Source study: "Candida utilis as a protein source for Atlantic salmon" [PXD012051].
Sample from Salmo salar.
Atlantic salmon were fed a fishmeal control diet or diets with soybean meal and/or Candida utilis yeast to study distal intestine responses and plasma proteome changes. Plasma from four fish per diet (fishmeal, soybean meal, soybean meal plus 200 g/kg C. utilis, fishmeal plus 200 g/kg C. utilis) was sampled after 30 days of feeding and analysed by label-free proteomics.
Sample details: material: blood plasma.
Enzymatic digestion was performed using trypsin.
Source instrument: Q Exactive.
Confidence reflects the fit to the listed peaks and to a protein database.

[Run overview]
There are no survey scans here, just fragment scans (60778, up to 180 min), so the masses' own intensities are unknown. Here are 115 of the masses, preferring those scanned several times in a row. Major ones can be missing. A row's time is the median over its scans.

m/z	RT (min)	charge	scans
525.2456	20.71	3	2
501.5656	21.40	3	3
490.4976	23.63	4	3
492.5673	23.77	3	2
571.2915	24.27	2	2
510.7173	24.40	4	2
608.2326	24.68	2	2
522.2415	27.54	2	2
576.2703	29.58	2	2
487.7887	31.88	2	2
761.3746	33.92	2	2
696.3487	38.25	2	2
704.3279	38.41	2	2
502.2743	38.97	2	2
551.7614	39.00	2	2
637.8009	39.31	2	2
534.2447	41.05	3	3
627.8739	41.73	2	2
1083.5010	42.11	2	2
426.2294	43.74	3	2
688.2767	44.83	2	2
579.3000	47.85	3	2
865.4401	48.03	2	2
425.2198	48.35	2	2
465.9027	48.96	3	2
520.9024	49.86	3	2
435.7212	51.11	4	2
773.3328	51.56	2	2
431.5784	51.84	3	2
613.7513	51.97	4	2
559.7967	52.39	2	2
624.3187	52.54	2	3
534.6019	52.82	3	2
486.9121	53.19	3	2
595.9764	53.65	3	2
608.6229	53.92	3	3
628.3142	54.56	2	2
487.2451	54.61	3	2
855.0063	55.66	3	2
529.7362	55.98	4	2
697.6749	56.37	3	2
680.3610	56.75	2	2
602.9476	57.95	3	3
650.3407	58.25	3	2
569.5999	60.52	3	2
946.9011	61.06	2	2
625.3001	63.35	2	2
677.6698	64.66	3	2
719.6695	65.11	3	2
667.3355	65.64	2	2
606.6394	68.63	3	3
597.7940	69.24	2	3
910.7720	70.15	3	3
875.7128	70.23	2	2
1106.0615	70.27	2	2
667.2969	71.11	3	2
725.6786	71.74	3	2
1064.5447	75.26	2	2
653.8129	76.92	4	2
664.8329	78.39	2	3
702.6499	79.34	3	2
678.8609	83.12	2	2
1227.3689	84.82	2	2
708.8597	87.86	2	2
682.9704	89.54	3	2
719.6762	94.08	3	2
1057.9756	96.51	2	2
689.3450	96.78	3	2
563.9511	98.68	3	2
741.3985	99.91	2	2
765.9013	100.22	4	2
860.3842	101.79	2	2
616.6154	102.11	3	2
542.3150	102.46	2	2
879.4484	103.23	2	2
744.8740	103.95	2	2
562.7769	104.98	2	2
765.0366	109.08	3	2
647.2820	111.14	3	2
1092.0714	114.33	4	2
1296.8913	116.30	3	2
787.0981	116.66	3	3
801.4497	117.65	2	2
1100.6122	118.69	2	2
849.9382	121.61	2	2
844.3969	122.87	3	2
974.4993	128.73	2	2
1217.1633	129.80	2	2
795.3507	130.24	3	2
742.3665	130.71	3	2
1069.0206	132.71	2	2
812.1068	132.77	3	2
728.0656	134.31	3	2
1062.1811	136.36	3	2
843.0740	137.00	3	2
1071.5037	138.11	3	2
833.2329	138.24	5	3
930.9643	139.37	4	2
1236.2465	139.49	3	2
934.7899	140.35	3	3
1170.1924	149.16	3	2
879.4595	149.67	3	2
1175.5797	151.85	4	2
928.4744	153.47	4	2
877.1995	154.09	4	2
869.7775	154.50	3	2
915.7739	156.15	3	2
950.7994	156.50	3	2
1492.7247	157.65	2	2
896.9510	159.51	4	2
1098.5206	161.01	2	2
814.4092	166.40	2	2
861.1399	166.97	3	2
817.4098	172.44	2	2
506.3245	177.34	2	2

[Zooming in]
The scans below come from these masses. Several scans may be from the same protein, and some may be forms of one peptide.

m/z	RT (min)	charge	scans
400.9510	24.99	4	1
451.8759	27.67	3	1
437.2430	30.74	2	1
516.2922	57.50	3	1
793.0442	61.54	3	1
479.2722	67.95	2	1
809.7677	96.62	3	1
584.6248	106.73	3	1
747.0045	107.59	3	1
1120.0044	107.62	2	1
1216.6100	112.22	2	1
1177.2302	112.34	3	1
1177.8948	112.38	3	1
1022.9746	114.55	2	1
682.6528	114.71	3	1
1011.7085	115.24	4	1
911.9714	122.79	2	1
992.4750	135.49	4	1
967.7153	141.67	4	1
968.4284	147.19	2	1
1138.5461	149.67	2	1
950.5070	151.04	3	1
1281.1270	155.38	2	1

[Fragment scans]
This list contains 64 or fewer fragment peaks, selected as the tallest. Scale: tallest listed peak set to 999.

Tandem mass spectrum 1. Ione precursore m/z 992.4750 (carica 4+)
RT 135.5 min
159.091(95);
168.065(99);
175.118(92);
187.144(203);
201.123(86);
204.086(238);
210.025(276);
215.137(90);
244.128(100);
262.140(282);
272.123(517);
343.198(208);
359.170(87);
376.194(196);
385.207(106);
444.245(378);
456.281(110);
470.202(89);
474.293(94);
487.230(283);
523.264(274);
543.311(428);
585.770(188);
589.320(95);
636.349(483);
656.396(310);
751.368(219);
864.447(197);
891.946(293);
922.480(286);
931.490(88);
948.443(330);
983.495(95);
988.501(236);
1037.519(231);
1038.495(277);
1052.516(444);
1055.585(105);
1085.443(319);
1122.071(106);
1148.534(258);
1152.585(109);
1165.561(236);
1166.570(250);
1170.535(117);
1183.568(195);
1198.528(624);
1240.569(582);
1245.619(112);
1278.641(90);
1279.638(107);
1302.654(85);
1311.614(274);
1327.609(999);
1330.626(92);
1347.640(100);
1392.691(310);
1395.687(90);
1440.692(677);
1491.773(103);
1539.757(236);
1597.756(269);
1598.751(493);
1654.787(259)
Best match: TITC[Carbamidomethyl]HGGDWGLITSSC[Carbamidomethyl]EPNFQLVNIQDGLYDLVDK selected as M+1
Estimated confidence: 85%
Could also be: other, probability 15%
Protein: Uncharacterized protein (LOC106570873, A0ABM3CXL7)
Interpreted peaks:
262.140 → y2 +DK
474.293 → y4 +LV
589.320 → y5 +D
922.480 → y8 +GLY
1037.519 → y9 +D
1165.561 → y10 +Q
1278.641 → y11 +I
1392.691 → y12 +N
1491.773 → y13 +V
215.137 → b2 +TI
1085.443 → b10
1198.528 → b11 +L
1311.614 → b12 +I
244.128 → y2-H2O
343.198 → y3-H2O
456.281 → y4-H2O
1148.534 → y10-NH3
931.490 → y16-H2O 2+
988.501 → y17-H2O 2+
1598.751 → b29-H2O 2+
187.144 → a2
1170.535 → a11
359.170 → PNF internal
487.230 → PNFQ internal
159.091 → imm(W)
1166.570 → y10 isotope
1279.638 → y11 isotope

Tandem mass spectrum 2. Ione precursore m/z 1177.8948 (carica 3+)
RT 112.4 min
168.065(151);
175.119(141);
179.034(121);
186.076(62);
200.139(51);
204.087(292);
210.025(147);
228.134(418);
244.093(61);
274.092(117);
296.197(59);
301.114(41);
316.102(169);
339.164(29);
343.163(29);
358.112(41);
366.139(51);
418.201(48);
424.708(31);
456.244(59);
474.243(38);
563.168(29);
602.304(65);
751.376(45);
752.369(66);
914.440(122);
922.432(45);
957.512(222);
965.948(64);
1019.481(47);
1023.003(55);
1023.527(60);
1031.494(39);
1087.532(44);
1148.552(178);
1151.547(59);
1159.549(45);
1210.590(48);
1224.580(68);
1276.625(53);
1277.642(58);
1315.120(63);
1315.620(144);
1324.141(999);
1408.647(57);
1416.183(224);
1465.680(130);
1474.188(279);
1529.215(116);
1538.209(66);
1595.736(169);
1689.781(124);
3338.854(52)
Best match: LNIDQNGQPTFQELSRPN[Deamidated]WMSDELIQNANR selected as M+2
Estimated confidence: 70%
Could also be: LNIDQN[Deamidated]GQPTFQELSRPNWMSDELIQNANR selected as M+2, probability 15%; other, probability 15%
Protein: Uncharacterized protein (LOC106570873, A0ABM3CXL7)
Interpreted peaks under the best match:
175.119 → y1 +R
474.243 → y4 +NAN
602.304 → y5 +Q
957.512 → y8 +ELI
1159.549 → y10 +SD
1023.003 → y17 2+
1087.532 → y18 2+ +E
1151.547 → y19 2+ +Q
1324.141 → y22 2+ +PTF
228.134 → b2 +LN
456.244 → b4 +ID
914.440 → y15-NH3 2+
1315.120 → y22-H2O 2+
1315.620 → y22-NH3 2+
1529.215 → y26-NH3 2+
1210.590 → b11-H2O
200.139 → a2
244.093 → DQ internal
343.163 → NID internal

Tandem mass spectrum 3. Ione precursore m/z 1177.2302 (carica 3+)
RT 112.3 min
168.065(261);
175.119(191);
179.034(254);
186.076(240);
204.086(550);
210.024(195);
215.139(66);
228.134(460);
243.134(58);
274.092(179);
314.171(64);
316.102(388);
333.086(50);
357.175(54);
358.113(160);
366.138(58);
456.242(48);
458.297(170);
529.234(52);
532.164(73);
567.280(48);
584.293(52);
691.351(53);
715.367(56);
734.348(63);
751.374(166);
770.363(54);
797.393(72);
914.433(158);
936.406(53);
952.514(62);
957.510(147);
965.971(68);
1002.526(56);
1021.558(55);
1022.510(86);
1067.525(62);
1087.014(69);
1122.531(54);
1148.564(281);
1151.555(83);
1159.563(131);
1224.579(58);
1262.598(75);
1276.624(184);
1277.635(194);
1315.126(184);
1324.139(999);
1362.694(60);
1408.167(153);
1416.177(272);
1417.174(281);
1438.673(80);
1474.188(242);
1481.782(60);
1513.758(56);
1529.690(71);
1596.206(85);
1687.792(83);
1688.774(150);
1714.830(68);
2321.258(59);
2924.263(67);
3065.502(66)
Best match: LNIDQN[Deamidated]GQPTFQELSRPNWMSDELIQNANR
Estimated confidence: 65%
Could also be: LNIDQNGQPTFQ[Deamidated]ELSRPNWMSDELIQNANR, probability 10%; LNIDQ[Deamidated]NGQPTFQELSRPNWMSDELIQNANR, probability 5%; other, probability 20%
Localization is not certain.
Protein: Uncharacterized protein (LOC106570873, A0ABM3CXL7)
Interpreted peaks under the best match:
175.119 → y1 +R
957.510 → y8
1159.563 → y10 +SD
1687.792 → y14
965.971 → y16 2+ +SR
1022.510 → y17 2+ +L
1087.014 → y18 2+ +E
1224.579 → y20 2+ +FQ
1416.177 → y24 2+
228.134 → b2 +LN
456.242 → b4 +ID
584.293 → b5 +Q
1408.167 → b24 2+
1315.126 → y22-NH3 2+
567.280 → b5-NH3
357.175 → IDQ internal

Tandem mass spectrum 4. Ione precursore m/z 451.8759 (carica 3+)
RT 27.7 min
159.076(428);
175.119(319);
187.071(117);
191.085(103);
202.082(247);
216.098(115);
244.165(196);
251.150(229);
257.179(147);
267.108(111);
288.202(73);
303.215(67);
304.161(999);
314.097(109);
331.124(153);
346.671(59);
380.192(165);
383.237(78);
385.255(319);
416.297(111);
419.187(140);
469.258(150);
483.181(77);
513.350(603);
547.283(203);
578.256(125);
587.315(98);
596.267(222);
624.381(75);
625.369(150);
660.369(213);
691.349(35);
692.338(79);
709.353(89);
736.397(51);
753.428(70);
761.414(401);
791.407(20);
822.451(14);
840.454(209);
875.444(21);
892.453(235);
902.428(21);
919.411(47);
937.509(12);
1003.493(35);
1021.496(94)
Best match: MSNEMTIKDER
Estimated confidence: 99%
Protein: Uncharacterized protein (LOC106570873, A0ABM3CXL7)
Interpreted peaks:
175.119 → y1 +R
304.161 → y2 +E
419.187 → y3 +D
547.283 → y4 +K
660.369 → y5 +I
761.414 → y6 +T
892.453 → y7 +M
1021.496 → y8 +E
1003.493 → y8-H2O
191.085 → a2
331.124 → SNE internal
Apparently also in the isolation window: LHESELEPIRK/3 at m/z 450.92, with b2 251.150, y2 303.215, b3 380.192, y3 416.297, y4 513.350, b5 596.267, b6 709.353

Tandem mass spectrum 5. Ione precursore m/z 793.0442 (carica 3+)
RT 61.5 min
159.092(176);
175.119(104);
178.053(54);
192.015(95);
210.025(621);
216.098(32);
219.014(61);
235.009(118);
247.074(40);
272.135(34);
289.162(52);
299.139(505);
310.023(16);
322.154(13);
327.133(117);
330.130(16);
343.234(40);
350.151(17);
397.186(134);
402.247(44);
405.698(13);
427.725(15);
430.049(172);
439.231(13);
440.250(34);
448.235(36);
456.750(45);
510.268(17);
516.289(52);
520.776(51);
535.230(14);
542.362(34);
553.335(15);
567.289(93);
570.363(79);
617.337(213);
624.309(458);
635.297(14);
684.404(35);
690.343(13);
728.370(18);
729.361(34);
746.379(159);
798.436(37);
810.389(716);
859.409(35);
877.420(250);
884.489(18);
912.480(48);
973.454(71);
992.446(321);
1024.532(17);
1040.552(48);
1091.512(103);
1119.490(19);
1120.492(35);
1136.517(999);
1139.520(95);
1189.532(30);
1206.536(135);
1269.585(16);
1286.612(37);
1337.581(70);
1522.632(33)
Best match: KITNINNNQMDVDMETNINR
Estimated confidence: 99%
Protein: Uncharacterized protein (LOC106570873, A0ABM3CXL7)
Interpreted peaks:
175.119 → y1 +R
289.162 → y2 +N
402.247 → y3 +I
516.289 → y4 +N
617.337 → y5 +T
746.379 → y6 +E
877.420 → y7 +M
992.446 → y8 +D
1091.512 → y9 +V
1206.536 → y10 +D
1337.581 → y11 +M
343.234 → b3 +KIT
570.363 → b5 +NI
684.404 → b6 +N
912.480 → b8 +NN
456.750 → b8 2+
1040.552 → b9 +Q
520.776 → b9 2+
1286.612 → b11 +MD
272.135 → y2-NH3
728.370 → y6-H2O
729.361 → y6-NH3
859.409 → y7-H2O
440.250 → b4-NH3
553.335 → b5-NH3
448.235 → b8-NH3 2+
1269.585 → b11-NH3
635.297 → b11-NH3 2+
542.362 → a5
884.489 → a8
330.130 → DVD internal

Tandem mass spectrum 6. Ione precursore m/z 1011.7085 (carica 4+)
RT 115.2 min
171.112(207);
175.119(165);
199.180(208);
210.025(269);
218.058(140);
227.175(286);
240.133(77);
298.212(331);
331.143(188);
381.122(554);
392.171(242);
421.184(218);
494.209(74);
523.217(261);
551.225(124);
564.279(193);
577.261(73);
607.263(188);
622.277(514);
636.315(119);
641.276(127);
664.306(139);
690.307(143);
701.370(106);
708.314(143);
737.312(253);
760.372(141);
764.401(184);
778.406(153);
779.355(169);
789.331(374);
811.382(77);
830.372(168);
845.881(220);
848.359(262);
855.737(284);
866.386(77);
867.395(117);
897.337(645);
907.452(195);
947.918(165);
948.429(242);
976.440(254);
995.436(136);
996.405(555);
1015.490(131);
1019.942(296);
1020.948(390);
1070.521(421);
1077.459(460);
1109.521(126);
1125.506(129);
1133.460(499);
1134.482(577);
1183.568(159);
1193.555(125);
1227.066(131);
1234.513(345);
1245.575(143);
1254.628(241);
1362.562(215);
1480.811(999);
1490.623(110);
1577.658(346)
Best match: AVC[Carbamidomethyl]GYLFPGHEWTASVIDSGGFISQQTHVC[Carbamidomethyl]DVMGC[Carbamidomethyl]R selected as M+2
Estimated confidence: 99%
Protein: Uncharacterized protein (LOC106570873, A0ABM3CXL7)
Interpreted peaks:
175.119 → y1 +R
392.171 → y3 +GC[Carbamidomethyl]
523.217 → y4 +M
622.277 → y5 +V
737.312 → y6 +D
897.337 → y7 +C[Carbamidomethyl]
996.405 → y8 +V
1133.460 → y9 +H
1234.513 → y10 +T
1362.562 → y11 +Q
1490.623 → y12 +Q
1577.658 → y13 +S
789.331 → y13 2+
845.881 → y14 2+ +I
947.918 → y16 2+ +GF
976.440 → y17 2+ +G
1019.942 → y18 2+ +S
1077.459 → y19 2+ +D
1227.066 → y22 2+ +SVI
171.112 → b2 +AV
331.143 → b3 +C[Carbamidomethyl]
551.225 → b5 +GY
664.306 → b6 +L
811.382 → b7 +F
1125.506 → y20-NH3 2+
636.315 → a6
218.058 → C[Carbamidomethyl]G internal
381.122 → C[Carbamidomethyl]GY internal
421.184 → PGHE internal
494.209 → C[Carbamidomethyl]GYL internal
607.263 → PGHEW internal
708.314 → PGHEWT internal

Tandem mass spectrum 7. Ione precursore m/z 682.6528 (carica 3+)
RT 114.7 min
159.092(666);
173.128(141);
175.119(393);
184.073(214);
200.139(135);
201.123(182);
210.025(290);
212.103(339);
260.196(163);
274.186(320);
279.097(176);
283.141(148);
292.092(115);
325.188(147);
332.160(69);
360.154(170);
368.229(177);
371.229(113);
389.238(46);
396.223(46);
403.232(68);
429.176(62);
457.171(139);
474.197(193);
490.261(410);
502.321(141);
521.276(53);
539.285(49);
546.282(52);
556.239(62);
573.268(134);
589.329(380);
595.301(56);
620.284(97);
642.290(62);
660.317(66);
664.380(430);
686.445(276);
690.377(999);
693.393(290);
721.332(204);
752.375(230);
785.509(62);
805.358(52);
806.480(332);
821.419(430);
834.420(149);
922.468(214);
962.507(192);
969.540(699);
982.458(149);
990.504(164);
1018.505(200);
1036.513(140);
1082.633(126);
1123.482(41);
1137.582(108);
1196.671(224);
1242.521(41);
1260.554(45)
Best match: NPDFVSYWNTMTVSEVR selected as M+1
Estimated confidence: 99%
Protein: Uncharacterized protein (LOC106570873, A0ABM3CXL7)
Interpreted peaks:
175.119 → y1 +R
274.186 → y2 +V
403.232 → y3 +E
490.261 → y4 +S
589.329 → y5 +V
690.377 → y6 +T
821.419 → y7 +M
922.468 → y8 +T
1036.513 → y9 +N
212.103 → b2 +NP
474.197 → b4 +DF
573.268 → b5 +V
1123.482 → b9
1018.505 → y9-H2O
457.171 → b4-NH3
556.239 → b5-NH3
642.290 → b6-H2O
805.358 → b7-H2O
173.128 → TV-CO internal
201.123 → TV internal
360.154 → PDF internal
159.092 → imm(W)

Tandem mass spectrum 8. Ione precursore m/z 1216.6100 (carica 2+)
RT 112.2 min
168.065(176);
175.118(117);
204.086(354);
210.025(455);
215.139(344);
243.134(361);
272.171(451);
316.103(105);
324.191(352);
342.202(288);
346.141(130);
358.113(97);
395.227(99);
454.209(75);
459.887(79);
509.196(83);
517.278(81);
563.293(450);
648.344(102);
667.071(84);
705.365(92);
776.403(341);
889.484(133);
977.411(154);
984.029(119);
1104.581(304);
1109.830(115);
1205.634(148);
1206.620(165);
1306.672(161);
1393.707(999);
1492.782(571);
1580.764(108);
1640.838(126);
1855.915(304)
Best match: EIVAYDTFVSTTNTLNVYQPR selected as M+1
Estimated confidence: 99%
Protein: Uncharacterized protein (LOC106570873, A0ABM3CXL7)
Interpreted peaks:
175.118 → y1 +R
272.171 → y2 +P
563.293 → y4 +YQ
776.403 → y6 +NV
889.484 → y7 +L
1104.581 → y9 +NT
1205.634 → y10 +T
1306.672 → y11 +T
1393.707 → y12 +S
1492.782 → y13 +V
1855.915 → y16 +DTF
243.134 → b2 +EI
342.202 → b3 +V
324.191 → b3-H2O
395.227 → b4-H2O
215.139 → a2

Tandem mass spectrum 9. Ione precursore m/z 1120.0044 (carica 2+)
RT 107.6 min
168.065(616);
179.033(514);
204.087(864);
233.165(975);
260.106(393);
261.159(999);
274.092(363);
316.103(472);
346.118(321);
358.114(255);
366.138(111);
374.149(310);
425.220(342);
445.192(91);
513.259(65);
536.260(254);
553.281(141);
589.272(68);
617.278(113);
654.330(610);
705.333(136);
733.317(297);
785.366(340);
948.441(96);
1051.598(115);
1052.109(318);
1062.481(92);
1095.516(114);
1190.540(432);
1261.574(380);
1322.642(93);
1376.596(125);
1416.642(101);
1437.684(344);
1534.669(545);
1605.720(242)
Best match: FIVC[Carbamidomethyl]NAGTDAAGNYMTQFMK
Estimated confidence: 99%
Protein: Uncharacterized protein (LOC106570873, A0ABM3CXL7)
Interpreted peaks:
425.220 → y3 +FMK
553.281 → y4 +Q
654.330 → y5 +T
785.366 → y6 +M
948.441 → y7 +Y
1062.481 → y8 +N
1190.540 → y10 +AG
1261.574 → y11 +A
1376.596 → y12 +D
1534.669 → y14 +GT
1605.720 → y15 +A
261.159 → b2 +FI
705.333 → b6
536.260 → y4-NH3
617.278 → b5-NH3
233.165 → a2
260.106 → VC[Carbamidomethyl] internal
346.118 → C[Carbamidomethyl]NA internal
374.149 → VC[Carbamidomethyl]N internal

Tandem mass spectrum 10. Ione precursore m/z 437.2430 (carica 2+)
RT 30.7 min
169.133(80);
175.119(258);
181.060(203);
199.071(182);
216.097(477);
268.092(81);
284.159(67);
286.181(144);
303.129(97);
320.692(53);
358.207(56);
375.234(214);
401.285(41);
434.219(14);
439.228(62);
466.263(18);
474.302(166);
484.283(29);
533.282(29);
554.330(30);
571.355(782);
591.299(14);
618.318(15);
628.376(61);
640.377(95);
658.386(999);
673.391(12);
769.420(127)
Best match: SQSPVSLR
Estimated confidence: 99%
Protein: Uncharacterized protein (LOC106570873, A0ABM3CXL7)
Interpreted peaks:
175.119 → y1 +R
375.234 → y3 +SL
474.302 → y4 +V
571.355 → y5 +P
286.181 → y5 2+
658.386 → y6 +S
216.097 → b2 +SQ
303.129 → b3 +S
358.207 → y3-NH3
554.330 → y5-NH3
640.377 → y6-H2O
320.692 → y6-H2O 2+
769.420 → y7-NH3
199.071 → b2-NH3
284.159 → SPV internal

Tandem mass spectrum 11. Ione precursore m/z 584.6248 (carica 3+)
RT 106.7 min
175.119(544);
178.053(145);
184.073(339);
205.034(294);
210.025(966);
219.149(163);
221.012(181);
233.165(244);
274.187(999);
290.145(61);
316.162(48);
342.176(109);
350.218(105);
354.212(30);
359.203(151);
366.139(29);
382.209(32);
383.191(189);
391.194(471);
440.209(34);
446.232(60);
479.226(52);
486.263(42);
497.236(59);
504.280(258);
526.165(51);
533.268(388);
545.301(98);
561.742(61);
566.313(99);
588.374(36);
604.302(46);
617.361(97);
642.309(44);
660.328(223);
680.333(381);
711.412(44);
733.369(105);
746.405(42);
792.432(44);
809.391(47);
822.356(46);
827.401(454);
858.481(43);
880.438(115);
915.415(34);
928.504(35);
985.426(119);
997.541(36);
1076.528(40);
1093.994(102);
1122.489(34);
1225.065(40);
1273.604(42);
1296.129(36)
Best match: IDGGPGIDTVFFSGDVR
Estimated confidence: 99%
Protein: Uncharacterized protein (LOC106570873, A0ABM3CXL7)
Interpreted peaks:
175.119 → y1 +R
274.187 → y2 +V
446.232 → y4 +GD
533.268 → y5 +S
680.333 → y6 +F
827.401 → y7 +F
440.209 → b5
497.236 → b6 +G
809.391 → y7-H2O
479.226 → b6-H2O
383.191 → PGID internal

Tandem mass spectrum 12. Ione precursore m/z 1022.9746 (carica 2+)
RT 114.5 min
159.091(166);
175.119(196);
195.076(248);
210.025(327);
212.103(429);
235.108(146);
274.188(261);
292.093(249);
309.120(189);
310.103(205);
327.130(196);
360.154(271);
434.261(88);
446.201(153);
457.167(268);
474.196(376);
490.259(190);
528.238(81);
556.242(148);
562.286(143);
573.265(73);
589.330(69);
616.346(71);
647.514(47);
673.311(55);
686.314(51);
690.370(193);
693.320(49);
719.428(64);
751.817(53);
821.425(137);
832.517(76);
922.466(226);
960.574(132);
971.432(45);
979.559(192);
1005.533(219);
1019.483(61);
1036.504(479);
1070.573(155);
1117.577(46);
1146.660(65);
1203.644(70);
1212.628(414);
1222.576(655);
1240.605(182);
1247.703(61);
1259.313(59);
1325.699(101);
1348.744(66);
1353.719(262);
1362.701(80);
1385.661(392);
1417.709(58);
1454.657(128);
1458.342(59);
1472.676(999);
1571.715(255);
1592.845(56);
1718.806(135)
Best match: NPDFVSYWNTMTVSEVR
Estimated confidence: 99%
Protein: Uncharacterized protein (LOC106570873, A0ABM3CXL7)
Interpreted peaks:
175.119 → y1 +R
274.188 → y2 +V
490.259 → y4 +SE
589.330 → y5 +V
690.370 → y6 +T
821.425 → y7 +M
922.466 → y8 +T
1036.504 → y9 +N
1222.576 → y10 +W
1385.661 → y11 +Y
693.320 → y11 2+
1472.676 → y12 +S
1718.806 → y14 +FV
212.103 → b2 +NP
327.130 → b3 +D
474.196 → b4 +F
573.265 → b5 +V
1019.483 → y9-NH3
1454.657 → y12-H2O
195.076 → b2-NH3
309.120 → b3-H2O
310.103 → b3-NH3
457.167 → b4-NH3
556.242 → b5-NH3
446.201 → a4
360.154 → PDF internal
159.091 → imm(W)

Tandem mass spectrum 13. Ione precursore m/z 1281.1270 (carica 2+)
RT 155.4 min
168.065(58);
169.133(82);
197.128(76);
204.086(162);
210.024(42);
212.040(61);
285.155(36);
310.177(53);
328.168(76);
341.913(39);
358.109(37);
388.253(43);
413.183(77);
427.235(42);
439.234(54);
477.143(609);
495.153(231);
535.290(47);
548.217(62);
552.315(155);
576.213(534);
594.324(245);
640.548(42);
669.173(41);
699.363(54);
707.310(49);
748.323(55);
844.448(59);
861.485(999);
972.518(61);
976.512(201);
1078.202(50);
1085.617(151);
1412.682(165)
Best match: C[Carbamidomethyl]SYTVIGNSLDNFIDPGIGNIYK selected as M+1
Estimated confidence: 60%
Could also be: other, probability 40%
Protein: Uncharacterized protein (LOC106570873, A0ABM3CXL7), if the peptide is right
Interpreted peaks:
310.177 → y2 +YK
594.324 → y5 +GNI
861.485 → y8 +PGI
976.512 → y9 +D
844.448 → y8-NH3
285.155 → IGN internal
552.315 → PGIGNI internal

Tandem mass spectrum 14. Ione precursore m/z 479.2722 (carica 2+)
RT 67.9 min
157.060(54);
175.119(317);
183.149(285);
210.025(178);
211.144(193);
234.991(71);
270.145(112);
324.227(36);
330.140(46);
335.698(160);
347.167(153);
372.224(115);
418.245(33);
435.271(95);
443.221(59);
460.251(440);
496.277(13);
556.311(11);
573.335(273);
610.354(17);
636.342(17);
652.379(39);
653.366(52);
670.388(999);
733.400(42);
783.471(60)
Best match: SSLPLLGDR
Estimated confidence: 99%
Protein: Uncharacterized protein (LOC106570873, A0ABM3CXL7)
Interpreted peaks:
175.119 → y1 +R
347.167 → y3 +GD
460.251 → y4 +L
573.335 → y5 +L
670.388 → y6 +P
335.698 → y6 2+
783.471 → y7 +L
330.140 → y3-NH3
443.221 → y4-NH3
556.311 → y5-NH3
652.379 → y6-H2O
653.366 → y6-NH3
157.060 → b2-H2O
270.145 → b3-H2O
183.149 → LP-CO internal
211.144 → LP internal
324.227 → LPL internal
496.277 → PLLGD internal

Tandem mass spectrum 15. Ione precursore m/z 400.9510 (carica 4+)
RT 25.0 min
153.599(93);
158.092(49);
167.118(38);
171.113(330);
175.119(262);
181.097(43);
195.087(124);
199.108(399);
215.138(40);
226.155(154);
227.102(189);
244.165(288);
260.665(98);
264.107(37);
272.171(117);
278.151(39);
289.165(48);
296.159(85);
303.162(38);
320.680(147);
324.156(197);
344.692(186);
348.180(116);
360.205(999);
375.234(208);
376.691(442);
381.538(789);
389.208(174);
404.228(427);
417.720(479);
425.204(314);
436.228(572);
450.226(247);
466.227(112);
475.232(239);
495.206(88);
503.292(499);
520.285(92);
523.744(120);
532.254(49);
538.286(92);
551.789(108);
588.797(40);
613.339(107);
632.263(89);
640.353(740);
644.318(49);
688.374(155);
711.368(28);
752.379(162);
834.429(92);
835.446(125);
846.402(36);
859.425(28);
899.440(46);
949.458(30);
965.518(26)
Best match: TPPEINN[Deamidated]GHHQSLR
Estimated confidence: 98%
Protein: Uncharacterized protein (LOC106570873, A0ABM3CXL7)
Interpreted peaks:
175.119 → y1 +R
375.234 → y3 +SL
503.292 → y4 +Q
640.353 → y5 +H
320.680 → y5 2+
389.208 → y6 2+ +H
834.429 → y7 +G
417.720 → y7 2+
949.458 → y8 +N[Deamidated]
475.232 → y8 2+
532.254 → y9 2+ +N
588.797 → y10 2+ +I
199.108 → b2 +TP
296.159 → b3 +P
425.204 → b4 +E
538.286 → b5 +I
158.092 → y1-NH3
466.227 → y8-H2O 2+
523.744 → y9-NH3 2+
644.318 → y11-H2O 2+
181.097 → b2-H2O
278.151 → b3-H2O
171.113 → a2
195.087 → GH internal
227.102 → PE internal
324.156 → PPE internal

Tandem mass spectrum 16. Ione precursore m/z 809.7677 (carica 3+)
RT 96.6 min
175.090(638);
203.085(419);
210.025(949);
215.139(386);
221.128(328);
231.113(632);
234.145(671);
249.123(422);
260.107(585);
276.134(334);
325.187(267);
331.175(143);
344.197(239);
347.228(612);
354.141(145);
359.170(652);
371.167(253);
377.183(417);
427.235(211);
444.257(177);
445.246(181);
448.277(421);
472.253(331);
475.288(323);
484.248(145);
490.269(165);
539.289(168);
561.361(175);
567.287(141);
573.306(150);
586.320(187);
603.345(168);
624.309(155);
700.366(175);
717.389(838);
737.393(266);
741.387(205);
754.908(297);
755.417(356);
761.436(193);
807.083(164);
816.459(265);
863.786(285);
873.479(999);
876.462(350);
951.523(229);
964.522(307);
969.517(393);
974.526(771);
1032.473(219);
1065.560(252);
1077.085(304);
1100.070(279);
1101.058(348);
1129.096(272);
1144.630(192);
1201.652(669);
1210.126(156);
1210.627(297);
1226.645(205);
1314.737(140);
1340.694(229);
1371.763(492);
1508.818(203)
Best match: GAFTLTQSLHGLGGLTGVNQQISK
Estimated confidence: 99%
Protein: Uncharacterized protein (LOC106570873, A0ABM3CXL7)
Interpreted peaks:
234.145 → y2 +SK
347.228 → y3 +I
475.288 → y4 +Q
603.345 → y5 +Q
717.389 → y6 +N
816.459 → y7 +V
873.479 → y8 +G
974.526 → y9 +T
1144.630 → y11 +GL
1201.652 → y12 +G
1314.737 → y13 +L
1371.763 → y14 +G
1508.818 → y15 +H
754.908 → y15 2+
969.517 → y19 2+
276.134 → b3 +GAF
377.183 → b4 +T
490.269 → b5 +L
1226.645 → b12
1340.694 → b14 +GG
586.320 → y5-NH3
700.366 → y6-NH3
359.170 → b4-H2O
472.253 → b5-H2O
573.306 → b6-H2O
215.139 → TL internal
221.128 → FT-CO internal
231.113 → FT-H2O internal
249.123 → FT internal
371.167 → NQQ internal
484.248 → NQQI internal

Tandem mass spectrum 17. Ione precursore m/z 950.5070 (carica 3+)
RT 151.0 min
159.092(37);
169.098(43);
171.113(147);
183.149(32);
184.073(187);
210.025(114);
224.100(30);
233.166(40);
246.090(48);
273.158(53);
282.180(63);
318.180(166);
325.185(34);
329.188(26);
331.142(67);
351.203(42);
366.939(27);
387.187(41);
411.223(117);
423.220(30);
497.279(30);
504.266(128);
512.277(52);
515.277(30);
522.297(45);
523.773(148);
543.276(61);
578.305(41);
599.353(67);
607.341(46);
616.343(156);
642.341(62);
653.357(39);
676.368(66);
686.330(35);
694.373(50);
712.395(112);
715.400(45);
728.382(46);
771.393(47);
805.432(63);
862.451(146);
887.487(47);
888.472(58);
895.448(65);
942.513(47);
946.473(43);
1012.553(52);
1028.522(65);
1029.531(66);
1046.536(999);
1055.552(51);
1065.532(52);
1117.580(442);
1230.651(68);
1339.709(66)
Best match: AVFPAIETLSIC[Carbamidomethyl]LGFIAPSGSTIVEEK
Estimated confidence: 90%
Protein: Uncharacterized protein (LOC106570873, A0ABM3CXL7)
Interpreted peaks:
504.266 → y4
805.432 → y7 +STI
862.451 → y8 +G
1046.536 → y10 +PS
523.773 → y10 2+
1117.580 → y11 +A
1230.651 → y12 +I
171.113 → b2 +AV
318.180 → b3 +F
599.353 → b6 +PAI
387.187 → y3-H2O
423.220 → y8-NH3 2+
1028.522 → y10-H2O
169.098 → PA internal
282.180 → PAI internal
331.142 → C[Carbamidomethyl]LG internal
411.223 → PAIE internal
543.276 → PSGSTI internal
1029.531 → y10-H2O isotope

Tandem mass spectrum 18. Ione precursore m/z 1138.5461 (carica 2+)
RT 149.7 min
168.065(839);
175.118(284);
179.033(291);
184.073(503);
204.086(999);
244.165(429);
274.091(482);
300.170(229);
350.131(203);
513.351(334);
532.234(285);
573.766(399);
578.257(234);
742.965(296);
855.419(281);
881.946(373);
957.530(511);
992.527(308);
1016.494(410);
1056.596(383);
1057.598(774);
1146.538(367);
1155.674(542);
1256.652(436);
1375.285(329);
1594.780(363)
Best match: MSISDFYC[Carbamidomethyl]DVVSELDRLPK selected as M+2
Estimated confidence: 90%
Protein: Uncharacterized protein (LOC106570873, A0ABM3CXL7)
Interpreted peaks:
244.165 → y2 +PK
513.351 → y4 +RL
957.530 → y8
1056.596 → y9 +V
1155.674 → y10 +V
350.131 → SDF internal
1057.598 → y9 isotope

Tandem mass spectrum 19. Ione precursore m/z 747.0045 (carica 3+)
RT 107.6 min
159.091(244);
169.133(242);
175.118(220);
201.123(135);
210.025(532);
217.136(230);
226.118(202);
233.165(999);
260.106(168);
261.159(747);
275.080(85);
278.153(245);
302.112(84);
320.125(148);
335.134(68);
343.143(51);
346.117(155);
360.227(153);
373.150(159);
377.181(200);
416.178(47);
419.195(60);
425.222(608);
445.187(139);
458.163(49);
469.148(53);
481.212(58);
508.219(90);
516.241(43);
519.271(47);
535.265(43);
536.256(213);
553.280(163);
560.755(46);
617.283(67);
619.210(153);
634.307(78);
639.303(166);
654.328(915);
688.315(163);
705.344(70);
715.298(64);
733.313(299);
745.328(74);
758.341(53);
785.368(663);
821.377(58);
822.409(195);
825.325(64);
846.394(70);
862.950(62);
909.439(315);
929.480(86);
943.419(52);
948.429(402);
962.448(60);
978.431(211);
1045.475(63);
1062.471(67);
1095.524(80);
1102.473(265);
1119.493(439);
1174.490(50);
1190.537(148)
The same neutral mass as scan 9, in a different charge state and at about the same time. The peaks in common include scan 9's b6, y3, y4, y5, y6, y7, y8 and y10.
Best match: FIVC[Carbamidomethyl]NAGTDAAGNYMTQFMK
Estimated confidence: 99%
Protein: Uncharacterized protein (LOC106570873, A0ABM3CXL7)
Interpreted peaks:
278.153 → y2 +MK
425.222 → y3 +F
553.280 → y4 +Q
654.328 → y5 +T
785.368 → y6 +M
948.429 → y7 +Y
1062.471 → y8 +N
1119.493 → y9 +G
1190.537 → y10 +A
261.159 → b2 +FI
360.227 → b3 +V
634.307 → b5 +C[Carbamidomethyl]N
705.344 → b6 +A
978.431 → b9 +GTD
535.265 → y4-H2O
536.256 → y4-NH3
1102.473 → y9-NH3
617.283 → b5-NH3
688.315 → b6-NH3
745.328 → b7-NH3
233.165 → a2
260.106 → VC[Carbamidomethyl] internal
275.080 → C[Carbamidomethyl]N internal
335.134 → GNY internal
346.117 → C[Carbamidomethyl]NA internal
377.181 → TQF internal
445.187 → VC[Carbamidomethyl]NA internal
508.219 → MTQF internal

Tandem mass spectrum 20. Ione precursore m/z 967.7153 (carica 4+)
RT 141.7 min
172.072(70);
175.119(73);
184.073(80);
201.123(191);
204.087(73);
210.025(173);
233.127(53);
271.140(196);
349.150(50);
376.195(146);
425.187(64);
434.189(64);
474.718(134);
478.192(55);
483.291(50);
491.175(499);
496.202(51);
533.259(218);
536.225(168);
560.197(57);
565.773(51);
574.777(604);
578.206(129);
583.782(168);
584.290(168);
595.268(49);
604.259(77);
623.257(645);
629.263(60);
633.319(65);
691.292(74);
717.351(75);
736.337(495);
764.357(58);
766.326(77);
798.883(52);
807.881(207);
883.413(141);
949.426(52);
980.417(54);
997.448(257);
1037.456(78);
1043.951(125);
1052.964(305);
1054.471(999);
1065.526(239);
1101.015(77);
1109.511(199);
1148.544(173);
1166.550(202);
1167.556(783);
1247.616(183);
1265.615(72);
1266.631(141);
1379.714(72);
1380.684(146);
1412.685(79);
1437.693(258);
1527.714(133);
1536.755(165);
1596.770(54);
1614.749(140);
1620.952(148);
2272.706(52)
Best match: TDQHFHTVVTVFDSPYDDIIVGNVLGNFLSC[Carbamidomethyl]SGGR selected as M+1
Estimated confidence: 99%
Protein: Uncharacterized protein (LOC106570873, A0ABM3CXL7)
Interpreted peaks:
175.119 → y1 +R
376.195 → y4 +SGG
536.225 → y5 +C[Carbamidomethyl]
623.257 → y6 +S
736.337 → y7 +L
883.413 → y8 +F
997.448 → y9 +N
1054.471 → y10 +G
1167.556 → y11 +L
584.290 → y11 2+
1266.631 → y12 +V
1380.684 → y13 +N
1437.693 → y14 +G
1536.755 → y15 +V
629.263 → b5
766.326 → b6 +H
434.189 → b7 2+ +T
1065.526 → b9 +VV
533.259 → b9 2+
1166.550 → b10 +T
583.782 → b10 2+
1265.615 → b11 +V
633.319 → b11 2+
1412.685 → b12 +F
1527.714 → b13 +D
764.357 → b13 2+
1614.749 → b14 +S
807.881 → b14 2+
1052.964 → b18 2+
1109.511 → b19 2+ +I
980.417 → y9-NH3
1037.456 → y10-NH3
425.187 → b7-H2O 2+
949.426 → b8-NH3
474.718 → b8-H2O 2+
1148.544 → b10-H2O
574.777 → b10-H2O 2+
1247.616 → b11-H2O
1596.770 → b14-H2O
798.883 → b14-H2O 2+
1043.951 → b18-H2O 2+
1101.015 → b19-NH3 2+
172.072 → GN internal
201.123 → TV internal
271.140 → VGN internal
491.175 → PYDD internal
604.259 → PYDDI internal

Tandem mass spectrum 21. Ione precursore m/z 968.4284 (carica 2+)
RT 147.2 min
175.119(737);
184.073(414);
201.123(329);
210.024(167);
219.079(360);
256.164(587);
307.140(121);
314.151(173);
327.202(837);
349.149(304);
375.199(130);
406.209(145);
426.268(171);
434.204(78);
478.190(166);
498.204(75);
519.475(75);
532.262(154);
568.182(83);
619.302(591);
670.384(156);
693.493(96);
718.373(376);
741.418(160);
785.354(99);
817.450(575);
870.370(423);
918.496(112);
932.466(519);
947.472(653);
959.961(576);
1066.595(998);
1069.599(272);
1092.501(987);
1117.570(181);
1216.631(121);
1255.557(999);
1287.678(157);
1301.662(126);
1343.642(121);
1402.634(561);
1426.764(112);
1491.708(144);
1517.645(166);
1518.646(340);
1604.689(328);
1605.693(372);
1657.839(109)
Best match: MSISDFYC[Carbamidomethyl]DVVSELDR
Estimated confidence: 99%
Protein: Uncharacterized protein (LOC106570873, A0ABM3CXL7)
Interpreted peaks:
175.119 → y1 +R
532.262 → y4 +ELD
619.302 → y5 +S
718.373 → y6 +V
817.450 → y7 +V
932.466 → y8 +D
1092.501 → y9 +C[Carbamidomethyl]
1255.557 → y10 +Y
1402.634 → y11 +F
1517.645 → y12 +D
1604.689 → y13 +S
219.079 → b2 +MS
314.151 → b3-H2O
201.123 → SI internal
1605.693 → y13 isotope

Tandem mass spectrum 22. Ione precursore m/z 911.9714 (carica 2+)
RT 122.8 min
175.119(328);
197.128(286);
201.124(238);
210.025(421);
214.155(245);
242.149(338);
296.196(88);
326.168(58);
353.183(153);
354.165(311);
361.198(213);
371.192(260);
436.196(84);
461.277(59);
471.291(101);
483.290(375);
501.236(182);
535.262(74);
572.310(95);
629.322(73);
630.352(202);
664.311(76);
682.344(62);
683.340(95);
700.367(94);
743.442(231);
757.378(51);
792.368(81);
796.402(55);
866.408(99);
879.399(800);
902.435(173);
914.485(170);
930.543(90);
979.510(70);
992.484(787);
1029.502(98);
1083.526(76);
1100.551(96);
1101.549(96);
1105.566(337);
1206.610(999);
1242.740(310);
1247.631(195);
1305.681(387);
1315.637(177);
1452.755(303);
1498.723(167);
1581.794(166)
Best match: QLEFVTLISQEVTC[Carbamidomethyl]R
Estimated confidence: 99%
Protein: Uncharacterized protein (LOC106570873, A0ABM3CXL7)
Interpreted peaks:
175.119 → y1 +R
436.196 → y3 +TC[Carbamidomethyl]
535.262 → y4 +V
664.311 → y5 +E
792.368 → y6 +Q
879.399 → y7 +S
992.484 → y8 +I
1105.566 → y9 +L
1206.610 → y10 +T
1305.681 → y11 +V
1452.755 → y12 +F
1581.794 → y13 +E
242.149 → b2 +QL
371.192 → b3 +E
353.183 → b3-H2O
354.165 → b3-NH3
501.236 → b4-NH3
700.367 → b6-H2O
214.155 → a2
201.124 → VT internal
461.277 → FVTL internal

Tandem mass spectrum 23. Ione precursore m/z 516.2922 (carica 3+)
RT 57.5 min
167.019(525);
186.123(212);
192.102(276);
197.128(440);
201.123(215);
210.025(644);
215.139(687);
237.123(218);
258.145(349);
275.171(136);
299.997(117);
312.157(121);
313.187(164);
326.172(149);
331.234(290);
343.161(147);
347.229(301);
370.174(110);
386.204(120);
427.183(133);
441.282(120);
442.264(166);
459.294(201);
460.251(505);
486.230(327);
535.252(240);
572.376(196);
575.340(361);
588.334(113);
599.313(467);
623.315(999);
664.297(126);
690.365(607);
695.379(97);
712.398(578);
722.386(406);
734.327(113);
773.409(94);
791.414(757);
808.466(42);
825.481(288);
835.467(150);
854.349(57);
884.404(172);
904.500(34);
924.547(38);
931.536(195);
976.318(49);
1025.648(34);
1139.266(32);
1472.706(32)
Best match: KQNDLLLVYGQQK
Estimated confidence: 99%
Protein: Uncharacterized protein (LOC106570873, A0ABM3CXL7)
Interpreted peaks:
275.171 → y2 +QK
460.251 → y4 +GQ
623.315 → y5 +Y
312.157 → y5 2+
722.386 → y6 +V
835.467 → y7 +L
486.230 → b4
599.313 → b5 +L
712.398 → b6 +L
825.481 → b7 +L
924.547 → b8 +V
258.145 → y2-NH3
386.204 → y3-NH3
343.161 → NDL internal

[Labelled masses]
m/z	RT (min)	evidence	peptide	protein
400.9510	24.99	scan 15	TPPEINN[Deamidated]GHHQSLR	Uncharacterized protein (A0ABM3CXL7)
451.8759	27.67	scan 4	MSNEMTIKDER	Uncharacterized protein (A0ABM3CXL7)
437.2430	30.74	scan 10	SQSPVSLR	Uncharacterized protein (A0ABM3CXL7)
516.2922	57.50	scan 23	KQNDLLLVYGQQK	Uncharacterized protein (A0ABM3CXL7)
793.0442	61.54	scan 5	KITNINNNQMDVDMETNINR	Uncharacterized protein (A0ABM3CXL7)
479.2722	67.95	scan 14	SSLPLLGDR	Uncharacterized protein (A0ABM3CXL7)
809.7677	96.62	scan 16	GAFTLTQSLHGLGGLTGVNQQISK	Uncharacterized protein (A0ABM3CXL7)
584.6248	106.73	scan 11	IDGGPGIDTVFFSGDVR	Uncharacterized protein (A0ABM3CXL7)
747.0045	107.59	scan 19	FIVC[Carbamidomethyl]NAGTDAAGNYMTQFMK	Uncharacterized protein (A0ABM3CXL7)
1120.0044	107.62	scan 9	FIVC[Carbamidomethyl]NAGTDAAGNYMTQFMK	Uncharacterized protein (A0ABM3CXL7)
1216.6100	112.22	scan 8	EIVAYDTFVSTTNTLNVYQPR selected as M+1	Uncharacterized protein (A0ABM3CXL7)
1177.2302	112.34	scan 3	LNIDQN[Deamidated]GQPTFQELSRPNWMSDELIQNANR (site uncertain)	Uncharacterized protein (A0ABM3CXL7)
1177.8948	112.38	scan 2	LNIDQNGQPTFQELSRPN[Deamidated]WMSDELIQNANR selected as M+2 (uncertain)	Uncharacterized protein (A0ABM3CXL7)
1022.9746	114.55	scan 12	NPDFVSYWNTMTVSEVR	Uncharacterized protein (A0ABM3CXL7)
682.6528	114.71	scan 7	NPDFVSYWNTMTVSEVR selected as M+1	Uncharacterized protein (A0ABM3CXL7)
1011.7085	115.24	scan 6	AVC[Carbamidomethyl]GYLFPGHEWTASVIDSGGFISQQTHVC[Carbamidomethyl]DVMGC[Carbamidomethyl]R selected as M+2	Uncharacterized protein (A0ABM3CXL7)
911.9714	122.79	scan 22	QLEFVTLISQEVTC[Carbamidomethyl]R	Uncharacterized protein (A0ABM3CXL7)
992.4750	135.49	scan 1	TITC[Carbamidomethyl]HGGDWGLITSSC[Carbamidomethyl]EPNFQLVNIQDGLYDLVDK selected as M+1	Uncharacterized protein (A0ABM3CXL7)
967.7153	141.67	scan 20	TDQHFHTVVTVFDSPYDDIIVGNVLGNFLSC[Carbamidomethyl]SGGR selected as M+1	Uncharacterized protein (A0ABM3CXL7)
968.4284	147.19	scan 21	MSISDFYC[Carbamidomethyl]DVVSELDR	Uncharacterized protein (A0ABM3CXL7)
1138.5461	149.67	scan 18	MSISDFYC[Carbamidomethyl]DVVSELDRLPK selected as M+2	Uncharacterized protein (A0ABM3CXL7)
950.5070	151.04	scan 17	AVFPAIETLSIC[Carbamidomethyl]LGFIAPSGSTIVEEK	Uncharacterized protein (A0ABM3CXL7)
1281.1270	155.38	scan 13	C[Carbamidomethyl]SYTVIGNSLDNFIDPGIGNIYK selected as M+1 (uncertain)	Uncharacterized protein (A0ABM3CXL7), if the peptide is right

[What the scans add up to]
- Scans 1, 2, 3, 4, 5, 6, 7, 8, 9, 10, 11, 12, 14, 15, 16, 17, 18, 19, 20, 21, 22 and 23: 19 peptides of Uncharacterized protein (LOC106570873, A0ABM3CXL7). These scans cover residues 80-109, 167-186, 199-219, 248-258, 276-295, 424-447, 567-585, 860-872, 929-936, 1094-1128, 1504-1520, 1881-1907, 1992-2005, 2096-2130, 2153-2167, 2204-2239, 2347-2363 and 2563-2571 of its 2626 residues. Scan 13 may belong here too.